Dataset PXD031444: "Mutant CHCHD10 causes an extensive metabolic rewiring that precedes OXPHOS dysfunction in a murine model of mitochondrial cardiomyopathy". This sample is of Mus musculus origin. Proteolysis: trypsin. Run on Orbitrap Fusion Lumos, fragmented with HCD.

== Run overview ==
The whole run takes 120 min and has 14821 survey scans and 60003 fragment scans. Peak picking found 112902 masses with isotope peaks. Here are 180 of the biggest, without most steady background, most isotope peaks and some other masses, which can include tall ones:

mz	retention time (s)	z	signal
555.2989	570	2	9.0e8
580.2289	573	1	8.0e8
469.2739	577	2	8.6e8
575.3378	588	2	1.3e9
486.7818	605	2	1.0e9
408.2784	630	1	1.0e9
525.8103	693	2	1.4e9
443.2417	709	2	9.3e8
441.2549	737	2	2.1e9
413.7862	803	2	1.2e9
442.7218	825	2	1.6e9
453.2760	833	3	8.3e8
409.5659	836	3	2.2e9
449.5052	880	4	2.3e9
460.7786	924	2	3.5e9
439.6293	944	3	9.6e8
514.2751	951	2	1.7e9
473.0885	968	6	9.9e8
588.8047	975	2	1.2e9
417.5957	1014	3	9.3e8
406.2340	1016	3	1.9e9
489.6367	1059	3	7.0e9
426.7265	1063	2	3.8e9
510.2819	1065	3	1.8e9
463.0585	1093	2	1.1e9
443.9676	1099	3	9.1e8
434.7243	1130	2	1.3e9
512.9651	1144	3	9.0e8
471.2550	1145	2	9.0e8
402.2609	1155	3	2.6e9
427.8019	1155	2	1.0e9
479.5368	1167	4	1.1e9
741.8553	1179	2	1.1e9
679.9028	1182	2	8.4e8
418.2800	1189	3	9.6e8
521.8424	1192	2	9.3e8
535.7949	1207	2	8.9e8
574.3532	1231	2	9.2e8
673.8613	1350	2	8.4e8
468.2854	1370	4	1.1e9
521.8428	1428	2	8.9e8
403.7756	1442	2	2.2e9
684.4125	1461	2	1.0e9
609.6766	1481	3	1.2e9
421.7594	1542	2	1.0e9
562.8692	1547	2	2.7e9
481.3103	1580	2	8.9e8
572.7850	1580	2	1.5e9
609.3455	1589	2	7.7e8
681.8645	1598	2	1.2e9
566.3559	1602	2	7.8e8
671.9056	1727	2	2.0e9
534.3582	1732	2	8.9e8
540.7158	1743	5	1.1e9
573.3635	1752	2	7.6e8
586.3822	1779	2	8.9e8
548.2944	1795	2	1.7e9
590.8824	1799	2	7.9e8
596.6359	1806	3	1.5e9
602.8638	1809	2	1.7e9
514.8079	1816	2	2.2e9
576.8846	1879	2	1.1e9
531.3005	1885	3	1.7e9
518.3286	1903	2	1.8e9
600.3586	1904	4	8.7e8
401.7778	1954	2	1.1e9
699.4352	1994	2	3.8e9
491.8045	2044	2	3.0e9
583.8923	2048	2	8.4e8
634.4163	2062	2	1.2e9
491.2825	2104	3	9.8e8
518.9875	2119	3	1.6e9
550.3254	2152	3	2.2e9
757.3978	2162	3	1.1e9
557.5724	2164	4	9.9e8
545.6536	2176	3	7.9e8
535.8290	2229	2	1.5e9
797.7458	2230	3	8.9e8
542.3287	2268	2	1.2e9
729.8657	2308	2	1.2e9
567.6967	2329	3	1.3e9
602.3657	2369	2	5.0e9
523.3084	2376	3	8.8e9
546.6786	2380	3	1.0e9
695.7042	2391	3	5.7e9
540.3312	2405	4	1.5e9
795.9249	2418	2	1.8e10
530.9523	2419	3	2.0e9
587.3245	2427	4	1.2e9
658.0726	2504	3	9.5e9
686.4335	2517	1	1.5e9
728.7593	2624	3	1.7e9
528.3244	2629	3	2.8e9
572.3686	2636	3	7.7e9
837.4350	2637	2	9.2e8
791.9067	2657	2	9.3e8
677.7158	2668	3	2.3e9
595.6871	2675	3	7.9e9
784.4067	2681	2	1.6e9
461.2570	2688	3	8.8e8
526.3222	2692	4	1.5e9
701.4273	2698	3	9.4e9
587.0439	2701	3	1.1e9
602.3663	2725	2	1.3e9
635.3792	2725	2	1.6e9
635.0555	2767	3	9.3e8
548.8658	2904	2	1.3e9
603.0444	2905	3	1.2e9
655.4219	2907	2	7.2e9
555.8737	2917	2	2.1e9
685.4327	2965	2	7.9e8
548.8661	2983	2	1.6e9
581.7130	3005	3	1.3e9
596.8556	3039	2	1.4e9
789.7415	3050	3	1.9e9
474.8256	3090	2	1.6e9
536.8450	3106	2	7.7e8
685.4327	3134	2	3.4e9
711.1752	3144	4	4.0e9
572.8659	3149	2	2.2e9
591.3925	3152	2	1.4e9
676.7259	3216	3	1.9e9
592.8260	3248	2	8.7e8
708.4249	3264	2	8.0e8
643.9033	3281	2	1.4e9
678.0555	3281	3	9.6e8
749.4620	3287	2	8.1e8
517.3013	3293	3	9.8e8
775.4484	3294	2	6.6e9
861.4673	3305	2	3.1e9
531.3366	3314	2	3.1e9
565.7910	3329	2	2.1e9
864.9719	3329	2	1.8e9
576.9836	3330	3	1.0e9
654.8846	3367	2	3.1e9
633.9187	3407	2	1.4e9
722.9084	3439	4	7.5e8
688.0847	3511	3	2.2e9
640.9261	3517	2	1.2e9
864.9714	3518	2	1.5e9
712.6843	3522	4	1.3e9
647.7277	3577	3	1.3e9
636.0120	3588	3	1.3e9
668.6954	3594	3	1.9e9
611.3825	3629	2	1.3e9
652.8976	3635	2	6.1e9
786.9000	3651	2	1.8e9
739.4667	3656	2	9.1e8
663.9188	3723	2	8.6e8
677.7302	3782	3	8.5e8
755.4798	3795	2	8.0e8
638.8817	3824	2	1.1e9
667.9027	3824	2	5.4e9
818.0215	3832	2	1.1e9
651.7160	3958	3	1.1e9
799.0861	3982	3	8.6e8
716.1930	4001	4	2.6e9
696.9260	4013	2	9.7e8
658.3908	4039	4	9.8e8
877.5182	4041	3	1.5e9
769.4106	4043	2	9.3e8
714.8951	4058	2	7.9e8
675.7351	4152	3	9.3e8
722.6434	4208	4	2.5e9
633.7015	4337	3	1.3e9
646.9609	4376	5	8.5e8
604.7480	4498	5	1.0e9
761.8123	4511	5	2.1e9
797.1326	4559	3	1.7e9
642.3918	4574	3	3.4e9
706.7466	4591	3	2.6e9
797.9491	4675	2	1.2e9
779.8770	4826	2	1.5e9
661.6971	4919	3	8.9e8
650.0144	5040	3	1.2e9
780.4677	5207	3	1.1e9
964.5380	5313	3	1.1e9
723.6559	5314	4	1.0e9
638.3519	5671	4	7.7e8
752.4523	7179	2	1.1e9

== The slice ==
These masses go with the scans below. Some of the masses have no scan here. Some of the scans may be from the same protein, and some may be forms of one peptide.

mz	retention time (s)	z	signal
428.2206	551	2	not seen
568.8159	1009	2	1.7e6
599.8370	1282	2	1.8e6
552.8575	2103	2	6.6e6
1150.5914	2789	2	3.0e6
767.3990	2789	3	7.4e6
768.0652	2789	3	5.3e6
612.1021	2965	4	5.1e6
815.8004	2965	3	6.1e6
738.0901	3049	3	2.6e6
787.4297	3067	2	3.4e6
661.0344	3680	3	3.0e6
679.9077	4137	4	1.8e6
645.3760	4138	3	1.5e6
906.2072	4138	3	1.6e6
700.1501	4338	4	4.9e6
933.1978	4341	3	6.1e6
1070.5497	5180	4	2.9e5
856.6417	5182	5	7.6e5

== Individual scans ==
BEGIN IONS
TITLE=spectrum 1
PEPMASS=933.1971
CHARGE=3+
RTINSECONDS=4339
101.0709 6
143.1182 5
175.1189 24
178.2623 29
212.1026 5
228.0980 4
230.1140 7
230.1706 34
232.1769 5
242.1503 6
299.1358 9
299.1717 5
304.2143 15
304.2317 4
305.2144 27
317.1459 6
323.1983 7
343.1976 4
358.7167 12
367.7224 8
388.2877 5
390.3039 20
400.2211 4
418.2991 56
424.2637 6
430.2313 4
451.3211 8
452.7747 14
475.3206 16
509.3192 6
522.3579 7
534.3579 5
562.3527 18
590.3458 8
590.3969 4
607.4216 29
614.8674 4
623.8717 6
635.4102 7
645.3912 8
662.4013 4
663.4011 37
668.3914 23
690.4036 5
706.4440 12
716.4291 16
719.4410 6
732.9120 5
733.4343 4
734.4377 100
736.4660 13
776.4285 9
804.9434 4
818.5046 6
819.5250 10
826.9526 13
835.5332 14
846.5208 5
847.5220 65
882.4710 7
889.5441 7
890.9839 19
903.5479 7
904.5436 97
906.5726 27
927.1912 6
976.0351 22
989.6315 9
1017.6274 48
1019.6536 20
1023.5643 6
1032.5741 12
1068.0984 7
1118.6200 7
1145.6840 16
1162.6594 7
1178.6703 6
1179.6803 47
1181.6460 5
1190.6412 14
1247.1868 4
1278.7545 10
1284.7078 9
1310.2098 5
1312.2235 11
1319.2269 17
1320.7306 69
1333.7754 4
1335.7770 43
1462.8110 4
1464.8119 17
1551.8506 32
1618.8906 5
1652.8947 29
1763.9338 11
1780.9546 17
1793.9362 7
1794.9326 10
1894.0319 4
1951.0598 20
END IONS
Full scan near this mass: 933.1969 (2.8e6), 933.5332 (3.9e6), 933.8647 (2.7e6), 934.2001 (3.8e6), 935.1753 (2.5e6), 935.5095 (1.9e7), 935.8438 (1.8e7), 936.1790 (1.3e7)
Proposed sequence: [TMTpro]-LGSTAIGIQTSEGVC[Carbamidomethyl]LAVEK[TMTpro]R, 99%
Protein: Proteasome subunit alpha type-5 (Psma5, Q9Z2U1)
Peak identities: imm(Q) = 101.0709; y1 = 175.1189; internal QT-H2O = 212.1026; internal QT = 230.1140; internal IQ = 242.1503; internal QTS-H2O = 299.1358; internal GIQ = 299.1717; y2 2+ = 304.2143; cleaved tag = 305.2144; internal QTS = 317.1459; internal IQT = 343.1976; a1 = 390.3039; internal GIQT = 400.2211; b1 = 418.2991; internal IQTS = 430.2313; b2 = 475.3206; a3 = 534.3579; b3 = 562.3527; y7 2+ = 590.3458; y2-NH3 = 590.3969; y2 = 607.4216; a4 = 635.4102; b4-H2O = 645.3912; b4 = 663.4011; y9 2+ = 668.3914; a5 = 706.4440; b5-H2O = 716.4291; y3-NH3 = 719.4410; y10 2+ = 732.9120; b5 = 734.4377; y3 = 736.4660; y11 2+ = 776.4285; y4-NH3 = 818.5046; a6 = 819.5250; y12 2+ = 826.9526; y4 = 835.5332; b6 = 847.5220; y13-NH3 2+ = 882.4710; y5-NH3 = 889.5441; y13 2+ = 890.9839; b7 = 904.5436; y5 = 906.5726; p-H2O 3+ = 927.1912; y15 2+ = 976.0351; a8 = 989.6315; b8 = 1017.6274; y6 = 1019.6536; y16-H2O 2+ = 1023.5643; y16 2+ = 1032.5741; y17 2+ = 1068.0984; y18 2+ = 1118.6200; b9 = 1145.6840; y7-NH3 = 1162.6594; y7 = 1179.6803; y20-H2O 2+ = 1181.6460; y20 2+ = 1190.6412; y8 = 1278.7545; b11 = 1333.7754; y9 = 1335.7770; b12 = 1462.8110; y10 = 1464.8119; y11 = 1551.8506; b14 = 1618.8906; y12 = 1652.8947; y13-NH3 = 1763.9338; y13 = 1780.9546; y14 = 1894.0319; y15 = 1951.0598

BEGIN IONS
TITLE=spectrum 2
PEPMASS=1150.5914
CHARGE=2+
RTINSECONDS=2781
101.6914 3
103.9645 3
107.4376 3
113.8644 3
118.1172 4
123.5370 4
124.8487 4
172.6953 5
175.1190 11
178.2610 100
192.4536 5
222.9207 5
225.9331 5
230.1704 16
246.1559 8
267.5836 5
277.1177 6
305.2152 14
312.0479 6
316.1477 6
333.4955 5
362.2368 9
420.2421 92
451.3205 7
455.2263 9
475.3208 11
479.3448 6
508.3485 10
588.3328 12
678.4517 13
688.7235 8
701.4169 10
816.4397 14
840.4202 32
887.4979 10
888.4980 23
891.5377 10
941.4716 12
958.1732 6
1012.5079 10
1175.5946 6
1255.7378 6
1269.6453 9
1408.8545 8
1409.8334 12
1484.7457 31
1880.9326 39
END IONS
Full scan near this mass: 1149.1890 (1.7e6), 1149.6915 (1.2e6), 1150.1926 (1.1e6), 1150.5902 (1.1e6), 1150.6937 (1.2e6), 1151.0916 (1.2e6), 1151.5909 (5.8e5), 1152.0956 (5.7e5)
Proposed sequence: [TMTpro]-DPALDTNGSLATPSPSPEAR, 99%
Protein: LIM domain-binding protein 3 (Ldb3, Q9JKS4)
Peak identities: y1 = 175.1190; y2 = 246.1559; cleaved tag = 305.2152; b1 = 420.2421; y4-NH3 = 455.2263; b3 = 588.3328; b4 = 701.4169; b5 = 816.4397; y8 = 840.4202; y9 = 941.4716; y10 = 1012.5079; b9 = 1175.5946; y13 = 1269.6453; y15 = 1484.7457; y19 = 1880.9326

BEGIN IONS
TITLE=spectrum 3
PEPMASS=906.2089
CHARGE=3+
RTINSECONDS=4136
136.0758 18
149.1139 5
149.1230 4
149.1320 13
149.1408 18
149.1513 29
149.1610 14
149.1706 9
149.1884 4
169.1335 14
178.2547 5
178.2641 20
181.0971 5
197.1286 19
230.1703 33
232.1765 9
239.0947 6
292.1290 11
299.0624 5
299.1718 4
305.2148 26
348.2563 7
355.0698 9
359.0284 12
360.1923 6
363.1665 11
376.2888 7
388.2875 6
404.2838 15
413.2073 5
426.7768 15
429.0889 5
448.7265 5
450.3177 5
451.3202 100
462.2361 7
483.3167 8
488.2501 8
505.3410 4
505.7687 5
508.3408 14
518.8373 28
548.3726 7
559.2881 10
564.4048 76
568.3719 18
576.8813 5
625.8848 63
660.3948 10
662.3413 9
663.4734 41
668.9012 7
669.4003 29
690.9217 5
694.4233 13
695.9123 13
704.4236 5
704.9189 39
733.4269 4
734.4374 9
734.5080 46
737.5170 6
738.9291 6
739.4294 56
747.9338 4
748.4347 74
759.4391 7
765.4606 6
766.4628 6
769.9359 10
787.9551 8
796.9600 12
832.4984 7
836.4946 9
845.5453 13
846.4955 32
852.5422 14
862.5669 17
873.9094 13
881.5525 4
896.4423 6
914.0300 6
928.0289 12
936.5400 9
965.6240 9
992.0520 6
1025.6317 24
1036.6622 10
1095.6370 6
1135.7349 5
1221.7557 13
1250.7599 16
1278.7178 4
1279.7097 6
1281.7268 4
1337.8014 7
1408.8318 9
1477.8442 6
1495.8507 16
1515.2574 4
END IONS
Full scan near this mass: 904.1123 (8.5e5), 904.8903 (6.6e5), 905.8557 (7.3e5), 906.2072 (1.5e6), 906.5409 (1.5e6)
Proposed sequence: [TMTpro]-K[TMTpro]DLAVDSASPVYQAVIK[TMTpro], 99%
Protein: LIM domain-binding protein 3 (Ldb3, Q9JKS4)
Peak identities: imm(Y) = 136.0758; internal PV-CO = 169.1335; internal PV = 197.1286; internal YQ = 292.1290; internal QAV = 299.1718; cleaved tag = 305.2148; internal PVY = 360.1923; internal YQA = 363.1665; b2 2+ = 426.7768; y1 = 451.3202; internal VYQA = 462.2361; b3 2+ = 483.3167; internal PVYQ = 488.2501; b4 2+ = 518.8373; internal PVYQA = 559.2881; y2 = 564.4048; b5 2+ = 568.3719; b6 2+ = 625.8848; b7-H2O 2+ = 660.3948; y3 = 663.4734; b7 2+ = 669.4003; b8-H2O 2+ = 695.9123; b8 2+ = 704.9189; y4 = 734.5080; b1 = 737.5170; b9-H2O 2+ = 739.4294; b9 2+ = 748.4347; b10-H2O 2+ = 787.9551; b10 2+ = 796.9600; y5-NH3 = 845.5453; b11 2+ = 846.4955; b2 = 852.5422; y5 = 862.5669; b12 2+ = 928.0289; b3 = 965.6240; b13 2+ = 992.0520; y6 = 1025.6317; b4 = 1036.6622; b5 = 1135.7349; y8 = 1221.7557; b6 = 1250.7599; b7 = 1337.8014; b8 = 1408.8318; b9-H2O = 1477.8442; b9 = 1495.8507

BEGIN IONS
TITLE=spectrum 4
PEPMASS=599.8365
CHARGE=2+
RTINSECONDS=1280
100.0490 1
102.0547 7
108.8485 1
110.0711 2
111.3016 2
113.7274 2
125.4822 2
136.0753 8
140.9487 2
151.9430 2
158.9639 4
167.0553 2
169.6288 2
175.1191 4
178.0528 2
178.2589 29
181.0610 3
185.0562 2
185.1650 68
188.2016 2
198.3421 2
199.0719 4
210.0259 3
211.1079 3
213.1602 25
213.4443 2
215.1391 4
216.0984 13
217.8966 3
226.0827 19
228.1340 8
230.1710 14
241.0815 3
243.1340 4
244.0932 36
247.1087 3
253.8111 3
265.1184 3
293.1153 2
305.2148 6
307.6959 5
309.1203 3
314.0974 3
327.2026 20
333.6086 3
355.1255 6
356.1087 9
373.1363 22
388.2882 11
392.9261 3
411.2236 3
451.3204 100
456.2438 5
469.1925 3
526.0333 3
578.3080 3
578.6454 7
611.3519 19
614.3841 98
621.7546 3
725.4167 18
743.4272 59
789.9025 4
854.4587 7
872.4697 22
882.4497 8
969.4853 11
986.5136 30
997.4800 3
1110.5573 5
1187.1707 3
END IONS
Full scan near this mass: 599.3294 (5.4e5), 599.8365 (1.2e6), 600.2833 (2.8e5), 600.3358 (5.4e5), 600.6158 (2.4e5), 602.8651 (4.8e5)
Proposed sequence: VINEEYK[TMTpro], 98%
Protein: Histone-binding protein RBBP4 (Rbbp4, Q60972) (or a close relative)
Peak identities: imm(E) = 102.0547; imm(Y) = 136.0753; a2 = 185.1650; b2 = 213.1602; internal NE-CO = 216.0984; internal NE-H2O = 226.0827; internal IN = 228.1340; internal NE = 244.0932; internal EY-CO = 265.1184; internal EY = 293.1153; cleaved tag = 305.2148; b3 = 327.2026; internal NEE-H2O = 355.1255; internal NEE = 373.1363; y1 = 451.3204; b4 = 456.2438; y2 = 614.3841; y3-H2O = 725.4167; y3 = 743.4272; y4-H2O = 854.4587; y4 = 872.4697; y5-NH3 = 969.4853; y5 = 986.5136

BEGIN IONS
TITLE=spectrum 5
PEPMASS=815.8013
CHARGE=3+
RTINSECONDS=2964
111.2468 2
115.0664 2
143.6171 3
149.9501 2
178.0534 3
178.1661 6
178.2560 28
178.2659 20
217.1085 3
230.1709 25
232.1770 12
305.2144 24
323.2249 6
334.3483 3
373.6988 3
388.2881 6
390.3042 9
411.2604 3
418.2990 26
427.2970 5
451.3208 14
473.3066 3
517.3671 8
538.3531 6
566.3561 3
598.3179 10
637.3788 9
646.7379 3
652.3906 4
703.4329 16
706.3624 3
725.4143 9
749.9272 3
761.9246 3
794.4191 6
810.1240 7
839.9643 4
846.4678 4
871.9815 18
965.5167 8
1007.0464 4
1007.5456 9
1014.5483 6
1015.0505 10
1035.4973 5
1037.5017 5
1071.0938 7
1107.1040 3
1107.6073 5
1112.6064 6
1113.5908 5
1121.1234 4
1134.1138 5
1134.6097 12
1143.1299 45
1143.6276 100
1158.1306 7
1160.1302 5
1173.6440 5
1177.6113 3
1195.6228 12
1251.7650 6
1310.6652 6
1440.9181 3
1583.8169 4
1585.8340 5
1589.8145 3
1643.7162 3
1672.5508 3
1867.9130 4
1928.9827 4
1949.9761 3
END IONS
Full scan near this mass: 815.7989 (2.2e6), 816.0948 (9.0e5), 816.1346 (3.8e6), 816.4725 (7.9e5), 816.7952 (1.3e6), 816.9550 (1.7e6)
Proposed sequence: [TMTpro]-IVADK[TMTpro]DYSVTANSK[TMTpro], carrying a sodium ion in place of a proton (+21.982 Da) at an undetermined site, 90%
Protein: L-lactate dehydrogenase B chain (Ldhb, P16125)
Peak identities: cleaved tag = 305.2144; a1 = 390.3042; b1 = 418.2990; y1 = 451.3208; b2 = 517.3671; y2 = 538.3531; y3 = 652.3906; b4 = 703.4329; b8 2+ = 761.9246; p-NH3 3+ = 810.1240; y10 2+ = 871.9815; y13 2+ = 1014.5483; y13 2+ isotope = 1015.0505; y8 = 1173.6440; y9 = 1310.6652

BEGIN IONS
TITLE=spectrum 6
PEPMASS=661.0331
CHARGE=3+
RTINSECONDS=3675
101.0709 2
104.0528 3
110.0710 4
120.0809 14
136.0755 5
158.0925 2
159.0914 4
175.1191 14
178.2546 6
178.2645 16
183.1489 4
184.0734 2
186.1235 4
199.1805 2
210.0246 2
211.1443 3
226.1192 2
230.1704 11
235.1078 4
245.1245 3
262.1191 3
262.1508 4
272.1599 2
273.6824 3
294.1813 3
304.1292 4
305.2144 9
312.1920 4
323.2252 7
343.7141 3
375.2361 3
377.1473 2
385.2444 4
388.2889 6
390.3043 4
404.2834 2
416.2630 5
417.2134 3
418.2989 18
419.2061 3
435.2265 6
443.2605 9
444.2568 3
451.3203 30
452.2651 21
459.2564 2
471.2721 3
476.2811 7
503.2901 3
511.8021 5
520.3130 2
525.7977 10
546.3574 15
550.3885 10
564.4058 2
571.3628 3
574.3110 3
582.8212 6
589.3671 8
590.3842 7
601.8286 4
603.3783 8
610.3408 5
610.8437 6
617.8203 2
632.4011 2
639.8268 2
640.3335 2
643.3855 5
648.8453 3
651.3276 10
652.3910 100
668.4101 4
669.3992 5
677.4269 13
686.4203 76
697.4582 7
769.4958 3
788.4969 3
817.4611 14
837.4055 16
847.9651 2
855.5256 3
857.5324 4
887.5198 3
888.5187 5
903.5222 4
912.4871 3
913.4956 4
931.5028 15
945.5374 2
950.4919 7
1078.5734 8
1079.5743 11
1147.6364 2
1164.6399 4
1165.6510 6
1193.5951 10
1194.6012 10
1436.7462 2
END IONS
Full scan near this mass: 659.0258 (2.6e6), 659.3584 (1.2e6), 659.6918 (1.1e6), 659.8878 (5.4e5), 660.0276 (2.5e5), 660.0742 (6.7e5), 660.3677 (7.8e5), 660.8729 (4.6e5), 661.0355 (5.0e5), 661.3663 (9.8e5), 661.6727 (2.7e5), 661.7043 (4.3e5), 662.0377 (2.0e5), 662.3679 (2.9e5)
Proposed sequence: LQGGK[TMTpro]DFNMPLTISR, 99%
Protein: LIM domain-binding protein 3 (Ldb3, Q9JKS4)
Peak identities: imm(Q) = 101.0709; imm(M) = 104.0528; imm(F) = 120.0809; y1-NH3 = 158.0925; y1 = 175.1191; y2-NH3 = 245.1245; y2 = 262.1508; internal PLT-H2O = 294.1813; cleaved tag = 305.2144; internal PLT = 312.1920; y6 2+ = 343.7141; y3 = 375.2361; internal DFN = 377.1473; b6-H2O 2+ = 443.2605; b6 2+ = 452.2651; y4-NH3 = 459.2564; y4 = 476.2811; b7 2+ = 525.7977; y5-H2O = 571.3628; b8-NH3 2+ = 574.3110; b8 2+ = 582.8212; y5 = 589.3671; b9-NH3 2+ = 639.8268; b9-NH3 2+ isotope = 640.3335; y6-H2O = 668.4101; y6-NH3 = 669.3992; y6 = 686.4203; b5 = 788.4969; y7 = 817.4611; b6 = 903.5222; y8-H2O = 913.4956; y8 = 931.5028; y9 = 1078.5734; y9 isotope = 1079.5743; b8 = 1164.6399; y10 = 1193.5951; y10 isotope = 1194.6012

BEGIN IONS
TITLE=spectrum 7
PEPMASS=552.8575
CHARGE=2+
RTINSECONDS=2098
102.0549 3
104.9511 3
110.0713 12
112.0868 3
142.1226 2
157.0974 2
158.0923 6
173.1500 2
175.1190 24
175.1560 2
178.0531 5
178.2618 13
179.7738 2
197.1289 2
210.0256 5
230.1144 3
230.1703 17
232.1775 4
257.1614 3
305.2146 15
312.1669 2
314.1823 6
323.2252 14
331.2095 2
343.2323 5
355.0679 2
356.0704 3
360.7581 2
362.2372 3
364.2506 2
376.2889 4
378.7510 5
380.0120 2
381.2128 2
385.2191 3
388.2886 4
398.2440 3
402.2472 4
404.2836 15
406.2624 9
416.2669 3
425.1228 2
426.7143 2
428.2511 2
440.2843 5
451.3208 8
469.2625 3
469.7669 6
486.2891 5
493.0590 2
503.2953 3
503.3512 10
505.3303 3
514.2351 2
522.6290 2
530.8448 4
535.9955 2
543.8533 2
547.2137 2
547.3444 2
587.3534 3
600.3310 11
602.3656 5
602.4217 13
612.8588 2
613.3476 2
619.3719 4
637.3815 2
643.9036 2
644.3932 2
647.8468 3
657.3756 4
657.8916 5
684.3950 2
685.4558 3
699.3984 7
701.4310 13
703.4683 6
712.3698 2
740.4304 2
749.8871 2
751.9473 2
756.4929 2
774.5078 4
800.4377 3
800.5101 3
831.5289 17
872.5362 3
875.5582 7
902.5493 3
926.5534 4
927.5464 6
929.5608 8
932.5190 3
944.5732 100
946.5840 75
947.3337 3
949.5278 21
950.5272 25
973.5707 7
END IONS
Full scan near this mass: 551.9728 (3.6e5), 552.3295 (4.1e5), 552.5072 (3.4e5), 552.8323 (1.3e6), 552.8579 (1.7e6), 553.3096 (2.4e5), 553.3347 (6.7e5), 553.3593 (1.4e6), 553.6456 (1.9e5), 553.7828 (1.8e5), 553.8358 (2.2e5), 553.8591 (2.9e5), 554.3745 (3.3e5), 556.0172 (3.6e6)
Proposed sequence: [TMTpro]-VVVTAGVR, 99%
Protein: L-lactate dehydrogenase B chain (Ldhb, P16125)
Peak identities: imm(R-NH3) = 112.0868; y1-NH3 = 158.0923; y1 = 175.1190; internal TAG = 230.1144; y2-NH3 = 257.1614; cleaved tag = 305.2146; y3-NH3 = 314.1823; y3 = 331.2095; a1 = 376.2889; y4-NH3 = 385.2191; y4 = 402.2472; b1 = 404.2836; y5 = 503.2953; b2 = 503.3512; p-H2O 2+ = 543.8533; y6 = 602.3656; b3 = 602.4217; b4-H2O = 685.4558; y7 = 701.4310; b4 = 703.4683; b5-H2O = 756.4929; b5 = 774.5078; b6 = 831.5289

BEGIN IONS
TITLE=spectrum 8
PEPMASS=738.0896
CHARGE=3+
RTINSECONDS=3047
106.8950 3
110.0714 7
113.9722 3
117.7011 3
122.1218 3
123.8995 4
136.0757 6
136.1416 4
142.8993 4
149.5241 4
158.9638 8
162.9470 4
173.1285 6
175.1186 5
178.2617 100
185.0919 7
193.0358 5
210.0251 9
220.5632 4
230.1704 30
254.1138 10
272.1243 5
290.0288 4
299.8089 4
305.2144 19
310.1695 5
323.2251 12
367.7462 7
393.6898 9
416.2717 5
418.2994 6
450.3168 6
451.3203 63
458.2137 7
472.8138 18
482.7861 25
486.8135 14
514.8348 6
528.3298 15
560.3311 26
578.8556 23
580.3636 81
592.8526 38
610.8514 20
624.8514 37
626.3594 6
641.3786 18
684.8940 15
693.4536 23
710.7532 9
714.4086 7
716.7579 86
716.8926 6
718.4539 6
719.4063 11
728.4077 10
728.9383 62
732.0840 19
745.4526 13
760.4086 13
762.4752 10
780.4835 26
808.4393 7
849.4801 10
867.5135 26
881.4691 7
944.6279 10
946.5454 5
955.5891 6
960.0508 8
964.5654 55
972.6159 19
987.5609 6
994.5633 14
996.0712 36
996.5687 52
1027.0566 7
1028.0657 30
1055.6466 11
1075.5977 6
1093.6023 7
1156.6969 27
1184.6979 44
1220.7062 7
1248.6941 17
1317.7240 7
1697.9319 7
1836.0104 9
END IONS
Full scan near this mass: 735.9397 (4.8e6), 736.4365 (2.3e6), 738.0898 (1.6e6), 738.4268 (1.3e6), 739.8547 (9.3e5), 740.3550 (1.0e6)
Proposed sequence: [TMTpro]-RITSPLM[Oxidation]EPSSIEK[TMTpro], 99%
Protein: Proteasome subunit alpha type-5 (Psma5, Q9Z2U1)
Peak identities: internal PSS-H2O = 254.1138; internal PSS = 272.1243; cleaved tag = 305.2144; y1 = 451.3203; y6 2+ = 482.7861; b6 2+ = 486.8135; b7 2+ = 560.3311; y2 = 580.3636; b8 2+ = 624.8514; y3 = 693.4536; p-CH4SO 3+ = 716.7579; b10 2+ = 716.8926; p-H2O 3+ = 732.0840; b4-NH3 = 745.4526; b11 2+ = 760.4086; b4 = 762.4752; y4 = 780.4835; b12-NH3 2+ = 808.4393; y5 = 867.5135; b13 2+ = 881.4691; a6 = 944.6279; y6-H2O = 946.5454; b6-NH3 = 955.5891; y6 = 964.5654; b6 = 972.6159; y7-H2O = 1075.5977; y7 = 1093.6023; b8-CH4SO = 1184.6979; a8 = 1220.7062; b8 = 1248.6941; b13-CH4SO = 1697.9319

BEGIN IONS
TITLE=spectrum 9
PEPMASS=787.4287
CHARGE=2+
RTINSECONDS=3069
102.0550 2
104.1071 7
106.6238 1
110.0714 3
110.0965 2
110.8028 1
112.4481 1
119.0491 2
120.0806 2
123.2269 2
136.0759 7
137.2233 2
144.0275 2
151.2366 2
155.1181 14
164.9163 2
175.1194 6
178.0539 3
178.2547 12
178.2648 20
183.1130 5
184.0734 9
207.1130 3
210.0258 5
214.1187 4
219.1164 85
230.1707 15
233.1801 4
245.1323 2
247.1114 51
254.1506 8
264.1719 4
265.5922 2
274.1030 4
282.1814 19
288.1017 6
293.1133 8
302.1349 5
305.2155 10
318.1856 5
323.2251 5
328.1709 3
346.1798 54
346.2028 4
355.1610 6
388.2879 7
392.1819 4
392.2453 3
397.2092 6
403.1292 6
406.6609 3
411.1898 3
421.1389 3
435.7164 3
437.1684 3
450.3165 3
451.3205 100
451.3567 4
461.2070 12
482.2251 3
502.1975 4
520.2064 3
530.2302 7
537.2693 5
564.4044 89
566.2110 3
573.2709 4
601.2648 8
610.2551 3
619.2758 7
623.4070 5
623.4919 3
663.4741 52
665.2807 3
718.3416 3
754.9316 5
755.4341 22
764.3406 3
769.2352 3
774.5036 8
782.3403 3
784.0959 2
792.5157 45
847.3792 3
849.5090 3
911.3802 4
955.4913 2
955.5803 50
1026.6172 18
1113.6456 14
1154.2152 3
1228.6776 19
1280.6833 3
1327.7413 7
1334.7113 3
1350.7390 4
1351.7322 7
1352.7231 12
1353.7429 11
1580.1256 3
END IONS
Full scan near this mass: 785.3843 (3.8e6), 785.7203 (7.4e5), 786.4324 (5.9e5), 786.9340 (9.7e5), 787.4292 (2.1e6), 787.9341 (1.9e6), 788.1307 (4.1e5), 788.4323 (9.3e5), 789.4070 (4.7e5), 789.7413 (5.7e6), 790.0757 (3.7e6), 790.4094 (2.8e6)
Proposed sequence: M[Oxidation]VVDSAYEVIK[TMTpro], 99%
Protein: L-lactate dehydrogenase B chain (Ldhb, P16125)
Peak identities: imm(E) = 102.0550; imm(Y) = 136.0759; b2-CH4SO = 183.1130; a2 = 219.1164; b2 = 247.1114; internal DSA = 274.1030; b3-CH4SO = 282.1814; internal YE = 293.1133; internal VDS = 302.1349; cleaved tag = 305.2155; a3 = 318.1856; b3-H2O = 328.1709; b3 = 346.1798; internal YEV = 392.1819; b4-CH4SO = 397.2092; internal DSAY = 437.1684; y1 = 451.3205; b4 = 461.2070; b5-H2O = 530.2302; y2 = 564.4044; b6-H2O = 601.2648; b6 = 619.2758; y3 = 663.4741; b7-CH4SO = 718.3416; p-CH4SO 2+ = 755.4341; y4-H2O = 774.5036; b7 = 782.3403; y4 = 792.5157; b8-CH4SO = 847.3792; b8 = 911.3802; y5 = 955.5803; y6 = 1026.6172; y7 = 1113.6456; y8 = 1228.6776; y9 = 1327.7413

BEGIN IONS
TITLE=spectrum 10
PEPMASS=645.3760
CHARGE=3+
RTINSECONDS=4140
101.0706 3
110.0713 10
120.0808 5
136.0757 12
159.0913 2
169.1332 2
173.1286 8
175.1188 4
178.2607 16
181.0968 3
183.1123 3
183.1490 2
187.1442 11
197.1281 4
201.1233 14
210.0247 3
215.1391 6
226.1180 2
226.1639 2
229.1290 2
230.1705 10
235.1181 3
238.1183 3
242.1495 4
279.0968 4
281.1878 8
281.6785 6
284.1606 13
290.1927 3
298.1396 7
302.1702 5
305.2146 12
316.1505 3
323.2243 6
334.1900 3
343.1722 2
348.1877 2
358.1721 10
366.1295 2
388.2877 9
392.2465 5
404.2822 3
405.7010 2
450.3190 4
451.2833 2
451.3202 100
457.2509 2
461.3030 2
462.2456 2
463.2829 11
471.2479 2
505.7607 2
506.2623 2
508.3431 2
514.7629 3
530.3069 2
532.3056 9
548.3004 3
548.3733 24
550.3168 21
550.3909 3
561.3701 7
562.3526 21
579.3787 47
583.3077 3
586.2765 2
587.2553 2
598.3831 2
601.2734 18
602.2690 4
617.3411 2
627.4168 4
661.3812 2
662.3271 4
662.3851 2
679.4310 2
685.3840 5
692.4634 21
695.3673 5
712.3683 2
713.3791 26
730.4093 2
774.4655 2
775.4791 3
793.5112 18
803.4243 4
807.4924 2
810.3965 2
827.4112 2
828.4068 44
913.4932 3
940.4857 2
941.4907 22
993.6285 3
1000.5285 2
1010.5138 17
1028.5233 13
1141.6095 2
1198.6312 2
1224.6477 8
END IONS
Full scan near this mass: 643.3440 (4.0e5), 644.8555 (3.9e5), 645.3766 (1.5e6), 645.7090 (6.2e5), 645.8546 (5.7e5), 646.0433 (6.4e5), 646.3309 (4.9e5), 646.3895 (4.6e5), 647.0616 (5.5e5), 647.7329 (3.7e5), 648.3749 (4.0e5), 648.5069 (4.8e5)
Proposed sequence: [TMTpro]-SASYN[Deamidated]LSLTLQK[TMTpro], 99%
Protein: LIM domain-binding protein 3 (Ldb3, Q9JKS4)
Peak identities: imm(Q) = 101.0706; imm(Y) = 136.0757; internal LS-CO = 173.1286; internal LS-H2O = 183.1123; internal LT-CO = 187.1442; internal LT-H2O = 197.1281; internal LS = 201.1233; internal LT = 215.1391; y1 2+ = 226.1639; internal LQ = 242.1495; internal YN[Deamidated] = 279.0968; y2-NH3 2+ = 281.6785; internal SLT-H2O = 284.1606; y2 2+ = 290.1927; internal N[Deamidated]LS-H2O = 298.1396; internal SLT = 302.1702; cleaved tag = 305.2146; internal N[Deamidated]LS = 316.1505; internal SYN[Deamidated] = 366.1295; b1 = 392.2465; y1 = 451.3202; b2 = 463.2829; b3-H2O = 532.3056; b3 = 550.3168; y2-H2O = 561.3701; y2-NH3 = 562.3526; y2 = 579.3787; a4 = 685.3840; y3 = 692.4634; b4-H2O = 695.3673; b4 = 713.3791; y4 = 793.5112; b5-H2O = 810.3965; b5 = 828.4068; a6 = 913.4932; b6 = 941.4907; y6 = 993.6285; a7 = 1000.5285; b7-H2O = 1010.5138; b7 = 1028.5233; b8 = 1141.6095; b9-H2O = 1224.6477

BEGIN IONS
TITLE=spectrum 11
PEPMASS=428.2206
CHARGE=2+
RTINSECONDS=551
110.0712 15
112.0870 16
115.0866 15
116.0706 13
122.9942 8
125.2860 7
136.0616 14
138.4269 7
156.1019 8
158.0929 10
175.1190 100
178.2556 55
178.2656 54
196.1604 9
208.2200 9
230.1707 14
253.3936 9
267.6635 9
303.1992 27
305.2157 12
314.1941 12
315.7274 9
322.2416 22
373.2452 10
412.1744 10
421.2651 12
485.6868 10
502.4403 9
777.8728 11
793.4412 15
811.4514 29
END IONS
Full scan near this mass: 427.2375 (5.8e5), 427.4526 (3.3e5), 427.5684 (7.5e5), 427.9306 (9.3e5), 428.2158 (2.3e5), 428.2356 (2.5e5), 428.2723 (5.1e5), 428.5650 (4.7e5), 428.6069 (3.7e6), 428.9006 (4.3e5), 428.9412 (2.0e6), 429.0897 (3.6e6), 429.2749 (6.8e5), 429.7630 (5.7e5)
Proposed sequence: not identified

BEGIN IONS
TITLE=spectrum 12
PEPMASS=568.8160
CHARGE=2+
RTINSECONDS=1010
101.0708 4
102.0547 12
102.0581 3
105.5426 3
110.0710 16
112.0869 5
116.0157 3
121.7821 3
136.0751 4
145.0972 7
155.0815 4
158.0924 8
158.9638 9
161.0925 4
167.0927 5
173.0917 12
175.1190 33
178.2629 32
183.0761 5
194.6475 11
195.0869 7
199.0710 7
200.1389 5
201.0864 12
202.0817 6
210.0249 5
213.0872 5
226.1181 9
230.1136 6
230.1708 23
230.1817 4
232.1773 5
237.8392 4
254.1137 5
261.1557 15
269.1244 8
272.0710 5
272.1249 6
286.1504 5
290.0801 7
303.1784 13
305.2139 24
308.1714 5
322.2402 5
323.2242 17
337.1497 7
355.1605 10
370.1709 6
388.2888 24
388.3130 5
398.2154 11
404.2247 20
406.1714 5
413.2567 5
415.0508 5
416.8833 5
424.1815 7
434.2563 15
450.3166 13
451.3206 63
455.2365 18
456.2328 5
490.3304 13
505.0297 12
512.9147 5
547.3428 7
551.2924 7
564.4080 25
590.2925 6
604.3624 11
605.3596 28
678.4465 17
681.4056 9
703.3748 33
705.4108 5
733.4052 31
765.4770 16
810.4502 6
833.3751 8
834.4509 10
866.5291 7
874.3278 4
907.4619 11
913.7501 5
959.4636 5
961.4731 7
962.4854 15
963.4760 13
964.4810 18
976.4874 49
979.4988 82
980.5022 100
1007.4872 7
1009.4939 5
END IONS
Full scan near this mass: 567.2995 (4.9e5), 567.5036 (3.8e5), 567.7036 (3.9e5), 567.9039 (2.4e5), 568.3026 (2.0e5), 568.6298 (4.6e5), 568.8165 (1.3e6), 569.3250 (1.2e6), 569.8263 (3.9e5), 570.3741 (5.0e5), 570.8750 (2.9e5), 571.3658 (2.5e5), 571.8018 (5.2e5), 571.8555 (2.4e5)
Proposed sequence: [TMTpro]-ELGETQR, 98%
Protein: ATP-dependent RNA helicase DHX30 (Dhx30, Q99PU8)
Peak identities: imm(Q) = 101.0708; imm(E) = 102.0547; imm(R-NH3) = 112.0869; y1-NH3 = 158.0924; y1 = 175.1190; y2-NH3 = 286.1504; y2 = 303.1784; cleaved tag = 305.2139; y3 = 404.2247; b1 = 434.2563; b2 = 547.3428; y5 = 590.2925; b3 = 604.3624; y6 = 703.3748; a4 = 705.4108; b4 = 733.4052; b5 = 834.4509

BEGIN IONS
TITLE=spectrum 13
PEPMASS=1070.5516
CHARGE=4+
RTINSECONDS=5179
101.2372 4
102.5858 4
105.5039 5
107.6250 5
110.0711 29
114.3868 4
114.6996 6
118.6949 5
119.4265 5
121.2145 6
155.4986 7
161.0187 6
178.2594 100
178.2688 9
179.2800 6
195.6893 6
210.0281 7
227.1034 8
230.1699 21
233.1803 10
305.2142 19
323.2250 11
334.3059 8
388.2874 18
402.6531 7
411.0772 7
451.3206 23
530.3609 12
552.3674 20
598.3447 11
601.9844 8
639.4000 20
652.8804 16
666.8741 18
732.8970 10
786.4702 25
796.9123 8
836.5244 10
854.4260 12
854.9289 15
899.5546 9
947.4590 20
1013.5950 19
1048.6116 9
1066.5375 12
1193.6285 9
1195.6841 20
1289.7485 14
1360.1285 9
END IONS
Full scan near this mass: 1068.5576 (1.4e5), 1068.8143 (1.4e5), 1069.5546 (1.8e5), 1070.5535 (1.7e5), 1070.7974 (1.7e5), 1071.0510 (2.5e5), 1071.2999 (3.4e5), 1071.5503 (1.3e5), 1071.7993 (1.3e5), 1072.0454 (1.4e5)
Proposed sequence: K[TMTpro]PFGNSLFHMEDGEPYC[Carbamidomethyl]EK[TMTpro]DYINLFSTK[TMTpro], 85% or [TMTpro]-KPFGNSLFHMEDGEPYC[Carbamidomethyl]EK[TMTpro]DYINLFSTK[TMTpro], 10%
The site of the modification is ambiguous.
Protein: LIM domain-binding protein 3 (Ldb3, Q9JKS4)
Peak identities for the first candidate: imm(H) = 110.0711; internal EP = 227.1034; cleaved tag = 305.2142; y1 = 451.3206; b2 = 530.3609; y2 = 552.3674; b8 2+ = 598.3447; y3 = 639.4000; b9 2+ = 666.8741; y4 = 786.4702; b11 2+ = 796.9123; b12 2+ = 854.4260; b12 2+ isotope = 854.9289; y5 = 899.5546; b14 2+ = 947.4590; y6 = 1013.5950; b7 = 1048.6116; y14 2+ = 1193.6285; b8 = 1195.6841; y8 = 1289.7485

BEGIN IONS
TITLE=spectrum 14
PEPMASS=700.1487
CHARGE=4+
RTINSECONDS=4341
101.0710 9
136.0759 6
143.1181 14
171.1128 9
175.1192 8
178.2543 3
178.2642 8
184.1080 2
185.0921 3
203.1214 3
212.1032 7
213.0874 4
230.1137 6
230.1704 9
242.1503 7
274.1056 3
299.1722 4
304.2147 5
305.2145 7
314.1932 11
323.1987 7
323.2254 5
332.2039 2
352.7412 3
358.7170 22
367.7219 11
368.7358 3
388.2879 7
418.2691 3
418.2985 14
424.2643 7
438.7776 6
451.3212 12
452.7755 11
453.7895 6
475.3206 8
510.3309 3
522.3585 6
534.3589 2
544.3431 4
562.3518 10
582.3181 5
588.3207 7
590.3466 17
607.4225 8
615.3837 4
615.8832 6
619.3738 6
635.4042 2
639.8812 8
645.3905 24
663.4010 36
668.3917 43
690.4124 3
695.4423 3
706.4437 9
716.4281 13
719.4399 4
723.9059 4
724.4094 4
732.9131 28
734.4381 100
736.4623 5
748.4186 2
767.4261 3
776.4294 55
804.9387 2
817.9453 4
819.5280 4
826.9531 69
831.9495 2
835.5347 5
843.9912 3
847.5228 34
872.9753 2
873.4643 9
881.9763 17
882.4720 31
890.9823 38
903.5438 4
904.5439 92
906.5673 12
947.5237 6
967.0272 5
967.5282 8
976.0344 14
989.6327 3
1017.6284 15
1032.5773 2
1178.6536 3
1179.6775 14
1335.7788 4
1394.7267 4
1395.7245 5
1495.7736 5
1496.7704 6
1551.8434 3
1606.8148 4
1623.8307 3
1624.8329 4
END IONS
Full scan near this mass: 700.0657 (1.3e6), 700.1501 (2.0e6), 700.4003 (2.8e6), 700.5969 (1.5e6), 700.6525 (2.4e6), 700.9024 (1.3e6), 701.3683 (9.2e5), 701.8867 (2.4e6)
Same neutral mass as scan 1, at another charge and at about the same time. The peaks in common include scan 1's y9 2+, y10 2+, y11, y11 2+, y12 2+, y13 2+, y15 2+ and y16 2+.
Proposed sequence: [TMTpro]-LGSTAIGIQTSEGVC[Carbamidomethyl]LAVEK[TMTpro]R, 99%
Protein: Proteasome subunit alpha type-5 (Psma5, Q9Z2U1)
Peak identities: imm(Q) = 101.0710; internal IG-CO = 143.1181; internal IG = 171.1128; y1 = 175.1192; internal QT-H2O = 212.1032; internal QT = 230.1137; internal IQ = 242.1503; internal SEG = 274.1056; internal GIQ = 299.1722; y2 2+ = 304.2147; cleaved tag = 305.2145; y3 2+ = 368.7358; y4 2+ = 418.2691; b1 = 418.2985; y5 2+ = 453.7895; b2 = 475.3206; y6 2+ = 510.3309; a3 = 534.3589; b3-H2O = 544.3431; b3 = 562.3518; y7 2+ = 590.3466; y2 = 607.4225; a4 = 635.4042; y8 2+ = 639.8812; b4-H2O = 645.3905; b4 = 663.4010; y9 2+ = 668.3917; a5 = 706.4437; b5-H2O = 716.4281; y3-NH3 = 719.4399; y10-H2O 2+ = 723.9059; y10-H2O 2+ isotope = 724.4094; y10 2+ = 732.9131; b5 = 734.4381; y3 = 736.4623; y11-H2O 2+ = 767.4261; y11 2+ = 776.4294; y12-H2O 2+ = 817.9453; a6 = 819.5280; y12 2+ = 826.9531; y4 = 835.5347; b6 = 847.5228; y13-H2O 2+ = 881.9763; y13-NH3 2+ = 882.4720; y13 2+ = 890.9823; b7 = 904.5439; y5 = 906.5673; y14 2+ = 947.5237; y15-H2O 2+ = 967.0272; y15-NH3 2+ = 967.5282; y15 2+ = 976.0344; a8 = 989.6327; b8 = 1017.6284; y16 2+ = 1032.5773; y7 = 1179.6775; y9 = 1335.7788; y11 = 1551.8434

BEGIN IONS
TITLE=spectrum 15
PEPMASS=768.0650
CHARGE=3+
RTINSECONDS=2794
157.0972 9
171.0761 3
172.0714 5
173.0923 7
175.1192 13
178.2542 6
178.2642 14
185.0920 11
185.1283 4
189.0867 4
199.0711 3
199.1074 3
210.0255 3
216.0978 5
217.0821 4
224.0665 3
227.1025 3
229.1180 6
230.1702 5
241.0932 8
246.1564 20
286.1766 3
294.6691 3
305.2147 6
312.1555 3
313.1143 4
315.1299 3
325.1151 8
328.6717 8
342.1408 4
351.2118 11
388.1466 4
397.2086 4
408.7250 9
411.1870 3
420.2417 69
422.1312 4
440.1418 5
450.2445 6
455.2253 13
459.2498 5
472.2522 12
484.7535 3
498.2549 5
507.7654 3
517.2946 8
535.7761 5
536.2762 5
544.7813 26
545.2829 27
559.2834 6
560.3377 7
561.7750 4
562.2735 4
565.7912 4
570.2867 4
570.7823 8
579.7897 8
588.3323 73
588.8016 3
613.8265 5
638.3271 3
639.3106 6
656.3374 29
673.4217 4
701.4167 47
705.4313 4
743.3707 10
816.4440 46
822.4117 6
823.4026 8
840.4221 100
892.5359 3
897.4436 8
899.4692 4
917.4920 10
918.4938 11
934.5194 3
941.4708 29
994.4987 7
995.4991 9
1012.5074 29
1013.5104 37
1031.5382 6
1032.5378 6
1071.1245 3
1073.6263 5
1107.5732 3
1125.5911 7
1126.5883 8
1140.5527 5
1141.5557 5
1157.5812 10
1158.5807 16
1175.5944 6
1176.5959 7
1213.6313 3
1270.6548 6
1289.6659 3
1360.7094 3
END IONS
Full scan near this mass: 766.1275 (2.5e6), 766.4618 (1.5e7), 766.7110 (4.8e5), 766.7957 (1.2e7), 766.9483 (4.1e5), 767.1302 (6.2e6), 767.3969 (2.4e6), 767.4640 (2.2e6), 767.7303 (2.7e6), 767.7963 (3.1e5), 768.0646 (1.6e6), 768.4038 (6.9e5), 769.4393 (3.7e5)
Proposed sequence: [TMTpro]-DPALDTNGSLATPSPSPEAR via the M+2 peak, 99%
Protein: LIM domain-binding protein 3 (Ldb3, Q9JKS4)
Peak identities: internal PS-CO = 157.0972; internal NG = 172.0714; internal AT = 173.0923; y1 = 175.1192; internal PS = 185.0920; internal AL = 185.1283; internal DT-CO = 189.0867; internal DT-H2O = 199.0711; internal TP = 199.1074; internal TN = 216.0978; internal DT = 217.0821; internal PE = 227.1025; internal LD = 229.1180; y2 = 246.1564; internal LAT = 286.1766; cleaved tag = 305.2147; y6 2+ = 328.6717; internal DTNG = 388.1466; internal PALD = 397.2086; internal PSPE = 411.1870; b1 = 420.2417; y4-NH3 = 455.2253; y4 = 472.2522; internal PALDT = 498.2549; b2 = 517.2946; y5 = 559.2834; a3 = 560.3377; b3 = 588.3323; y6-H2O = 638.3271; y6-NH3 = 639.3106; y6 = 656.3374; a4 = 673.4217; b4 = 701.4167; y7 = 743.3707; b5 = 816.4440; y8-H2O = 822.4117; y8-NH3 = 823.4026; y8 = 840.4221; b6 = 917.4920; b6 isotope = 918.4938; y9 = 941.4708; y10-H2O = 994.4987; y10-H2O isotope = 995.4991; y10 = 1012.5074; y10 isotope = 1013.5104; b7 = 1031.5382; b7 isotope = 1032.5378; y11-H2O = 1107.5732; y11 = 1125.5911; y11 isotope = 1126.5883; b9-H2O = 1157.5812; b9-H2O isotope = 1158.5807; b9 = 1175.5944; b9 isotope = 1176.5959; b10-H2O = 1270.6548

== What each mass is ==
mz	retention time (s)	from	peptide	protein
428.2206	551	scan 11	unassigned	-
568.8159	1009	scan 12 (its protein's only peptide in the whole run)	[TMTpro]-ELGETQR	Dhx30 (rests on one peptide)
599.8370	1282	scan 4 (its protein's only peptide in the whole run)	VINEEYK[TMTpro]	Rbbp4 (or a close relative) (rests on one peptide)
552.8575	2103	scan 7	[TMTpro]-VVVTAGVR	Ldhb
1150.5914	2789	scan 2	[TMTpro]-DPALDTNGSLATPSPSPEAR	Ldb3
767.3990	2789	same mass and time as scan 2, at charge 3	[TMTpro]-DPALDTNGSLATPSPSPEAR	Ldb3
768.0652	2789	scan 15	[TMTpro]-DPALDTNGSLATPSPSPEAR via the M+2 peak	Ldb3
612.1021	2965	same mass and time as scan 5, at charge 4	[TMTpro]-IVADK[TMTpro]DYSVTANSK[TMTpro] plus a sodium ion in place of a proton (+21.982 Da), site not determined	Ldhb
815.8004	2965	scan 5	[TMTpro]-IVADK[TMTpro]DYSVTANSK[TMTpro] + a sodium ion in place of a proton (+21.982 Da) (site open)	Ldhb
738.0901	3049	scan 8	[TMTpro]-RITSPLM[Oxidation]EPSSIEK[TMTpro]	Psma5
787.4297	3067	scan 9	M[Oxidation]VVDSAYEVIK[TMTpro]	Ldhb
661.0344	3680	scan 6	LQGGK[TMTpro]DFNMPLTISR	Ldb3
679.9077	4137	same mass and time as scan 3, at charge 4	[TMTpro]-K[TMTpro]DLAVDSASPVYQAVIK[TMTpro]	Ldb3
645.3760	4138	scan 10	[TMTpro]-SASYN[Deamidated]LSLTLQK[TMTpro]	Ldb3
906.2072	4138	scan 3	[TMTpro]-K[TMTpro]DLAVDSASPVYQAVIK[TMTpro]	Ldb3
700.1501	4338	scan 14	[TMTpro]-LGSTAIGIQTSEGVC[Carbamidomethyl]LAVEK[TMTpro]R	Psma5
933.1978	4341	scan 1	[TMTpro]-LGSTAIGIQTSEGVC[Carbamidomethyl]LAVEK[TMTpro]R	Psma5
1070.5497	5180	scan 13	K[TMTpro]PFGNSLFHMEDGEPYC[Carbamidomethyl]EK[TMTpro]DYINLFSTK[TMTpro] (site uncertain)	Ldb3
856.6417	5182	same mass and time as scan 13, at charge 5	K[TMTpro]PFGNSLFHMEDGEPYC[Carbamidomethyl]EK[TMTpro]DYINLFSTK[TMTpro] (site uncertain)	Ldb3

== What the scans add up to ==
- Scans 1, 8 and 14: 2 peptides of Proteasome subunit alpha type-5 (Psma5, Q9Z2U1). These scans cover residues 33-66 of its 241 residues.
- Scans 2, 3, 6, 10, 13 and 15: 5 peptides of LIM domain-binding protein 3 (Ldb3, Q9JKS4). These scans cover residues 17-31, 71-82, 108-127, 232-248 and 637-664 of its 723 residues.
- Scans 5, 7 and 9: 3 peptides of L-lactate dehydrogenase B chain (Ldhb, P16125). These scans cover residues 78-91, 93-100 and 234-244 of its 334 residues.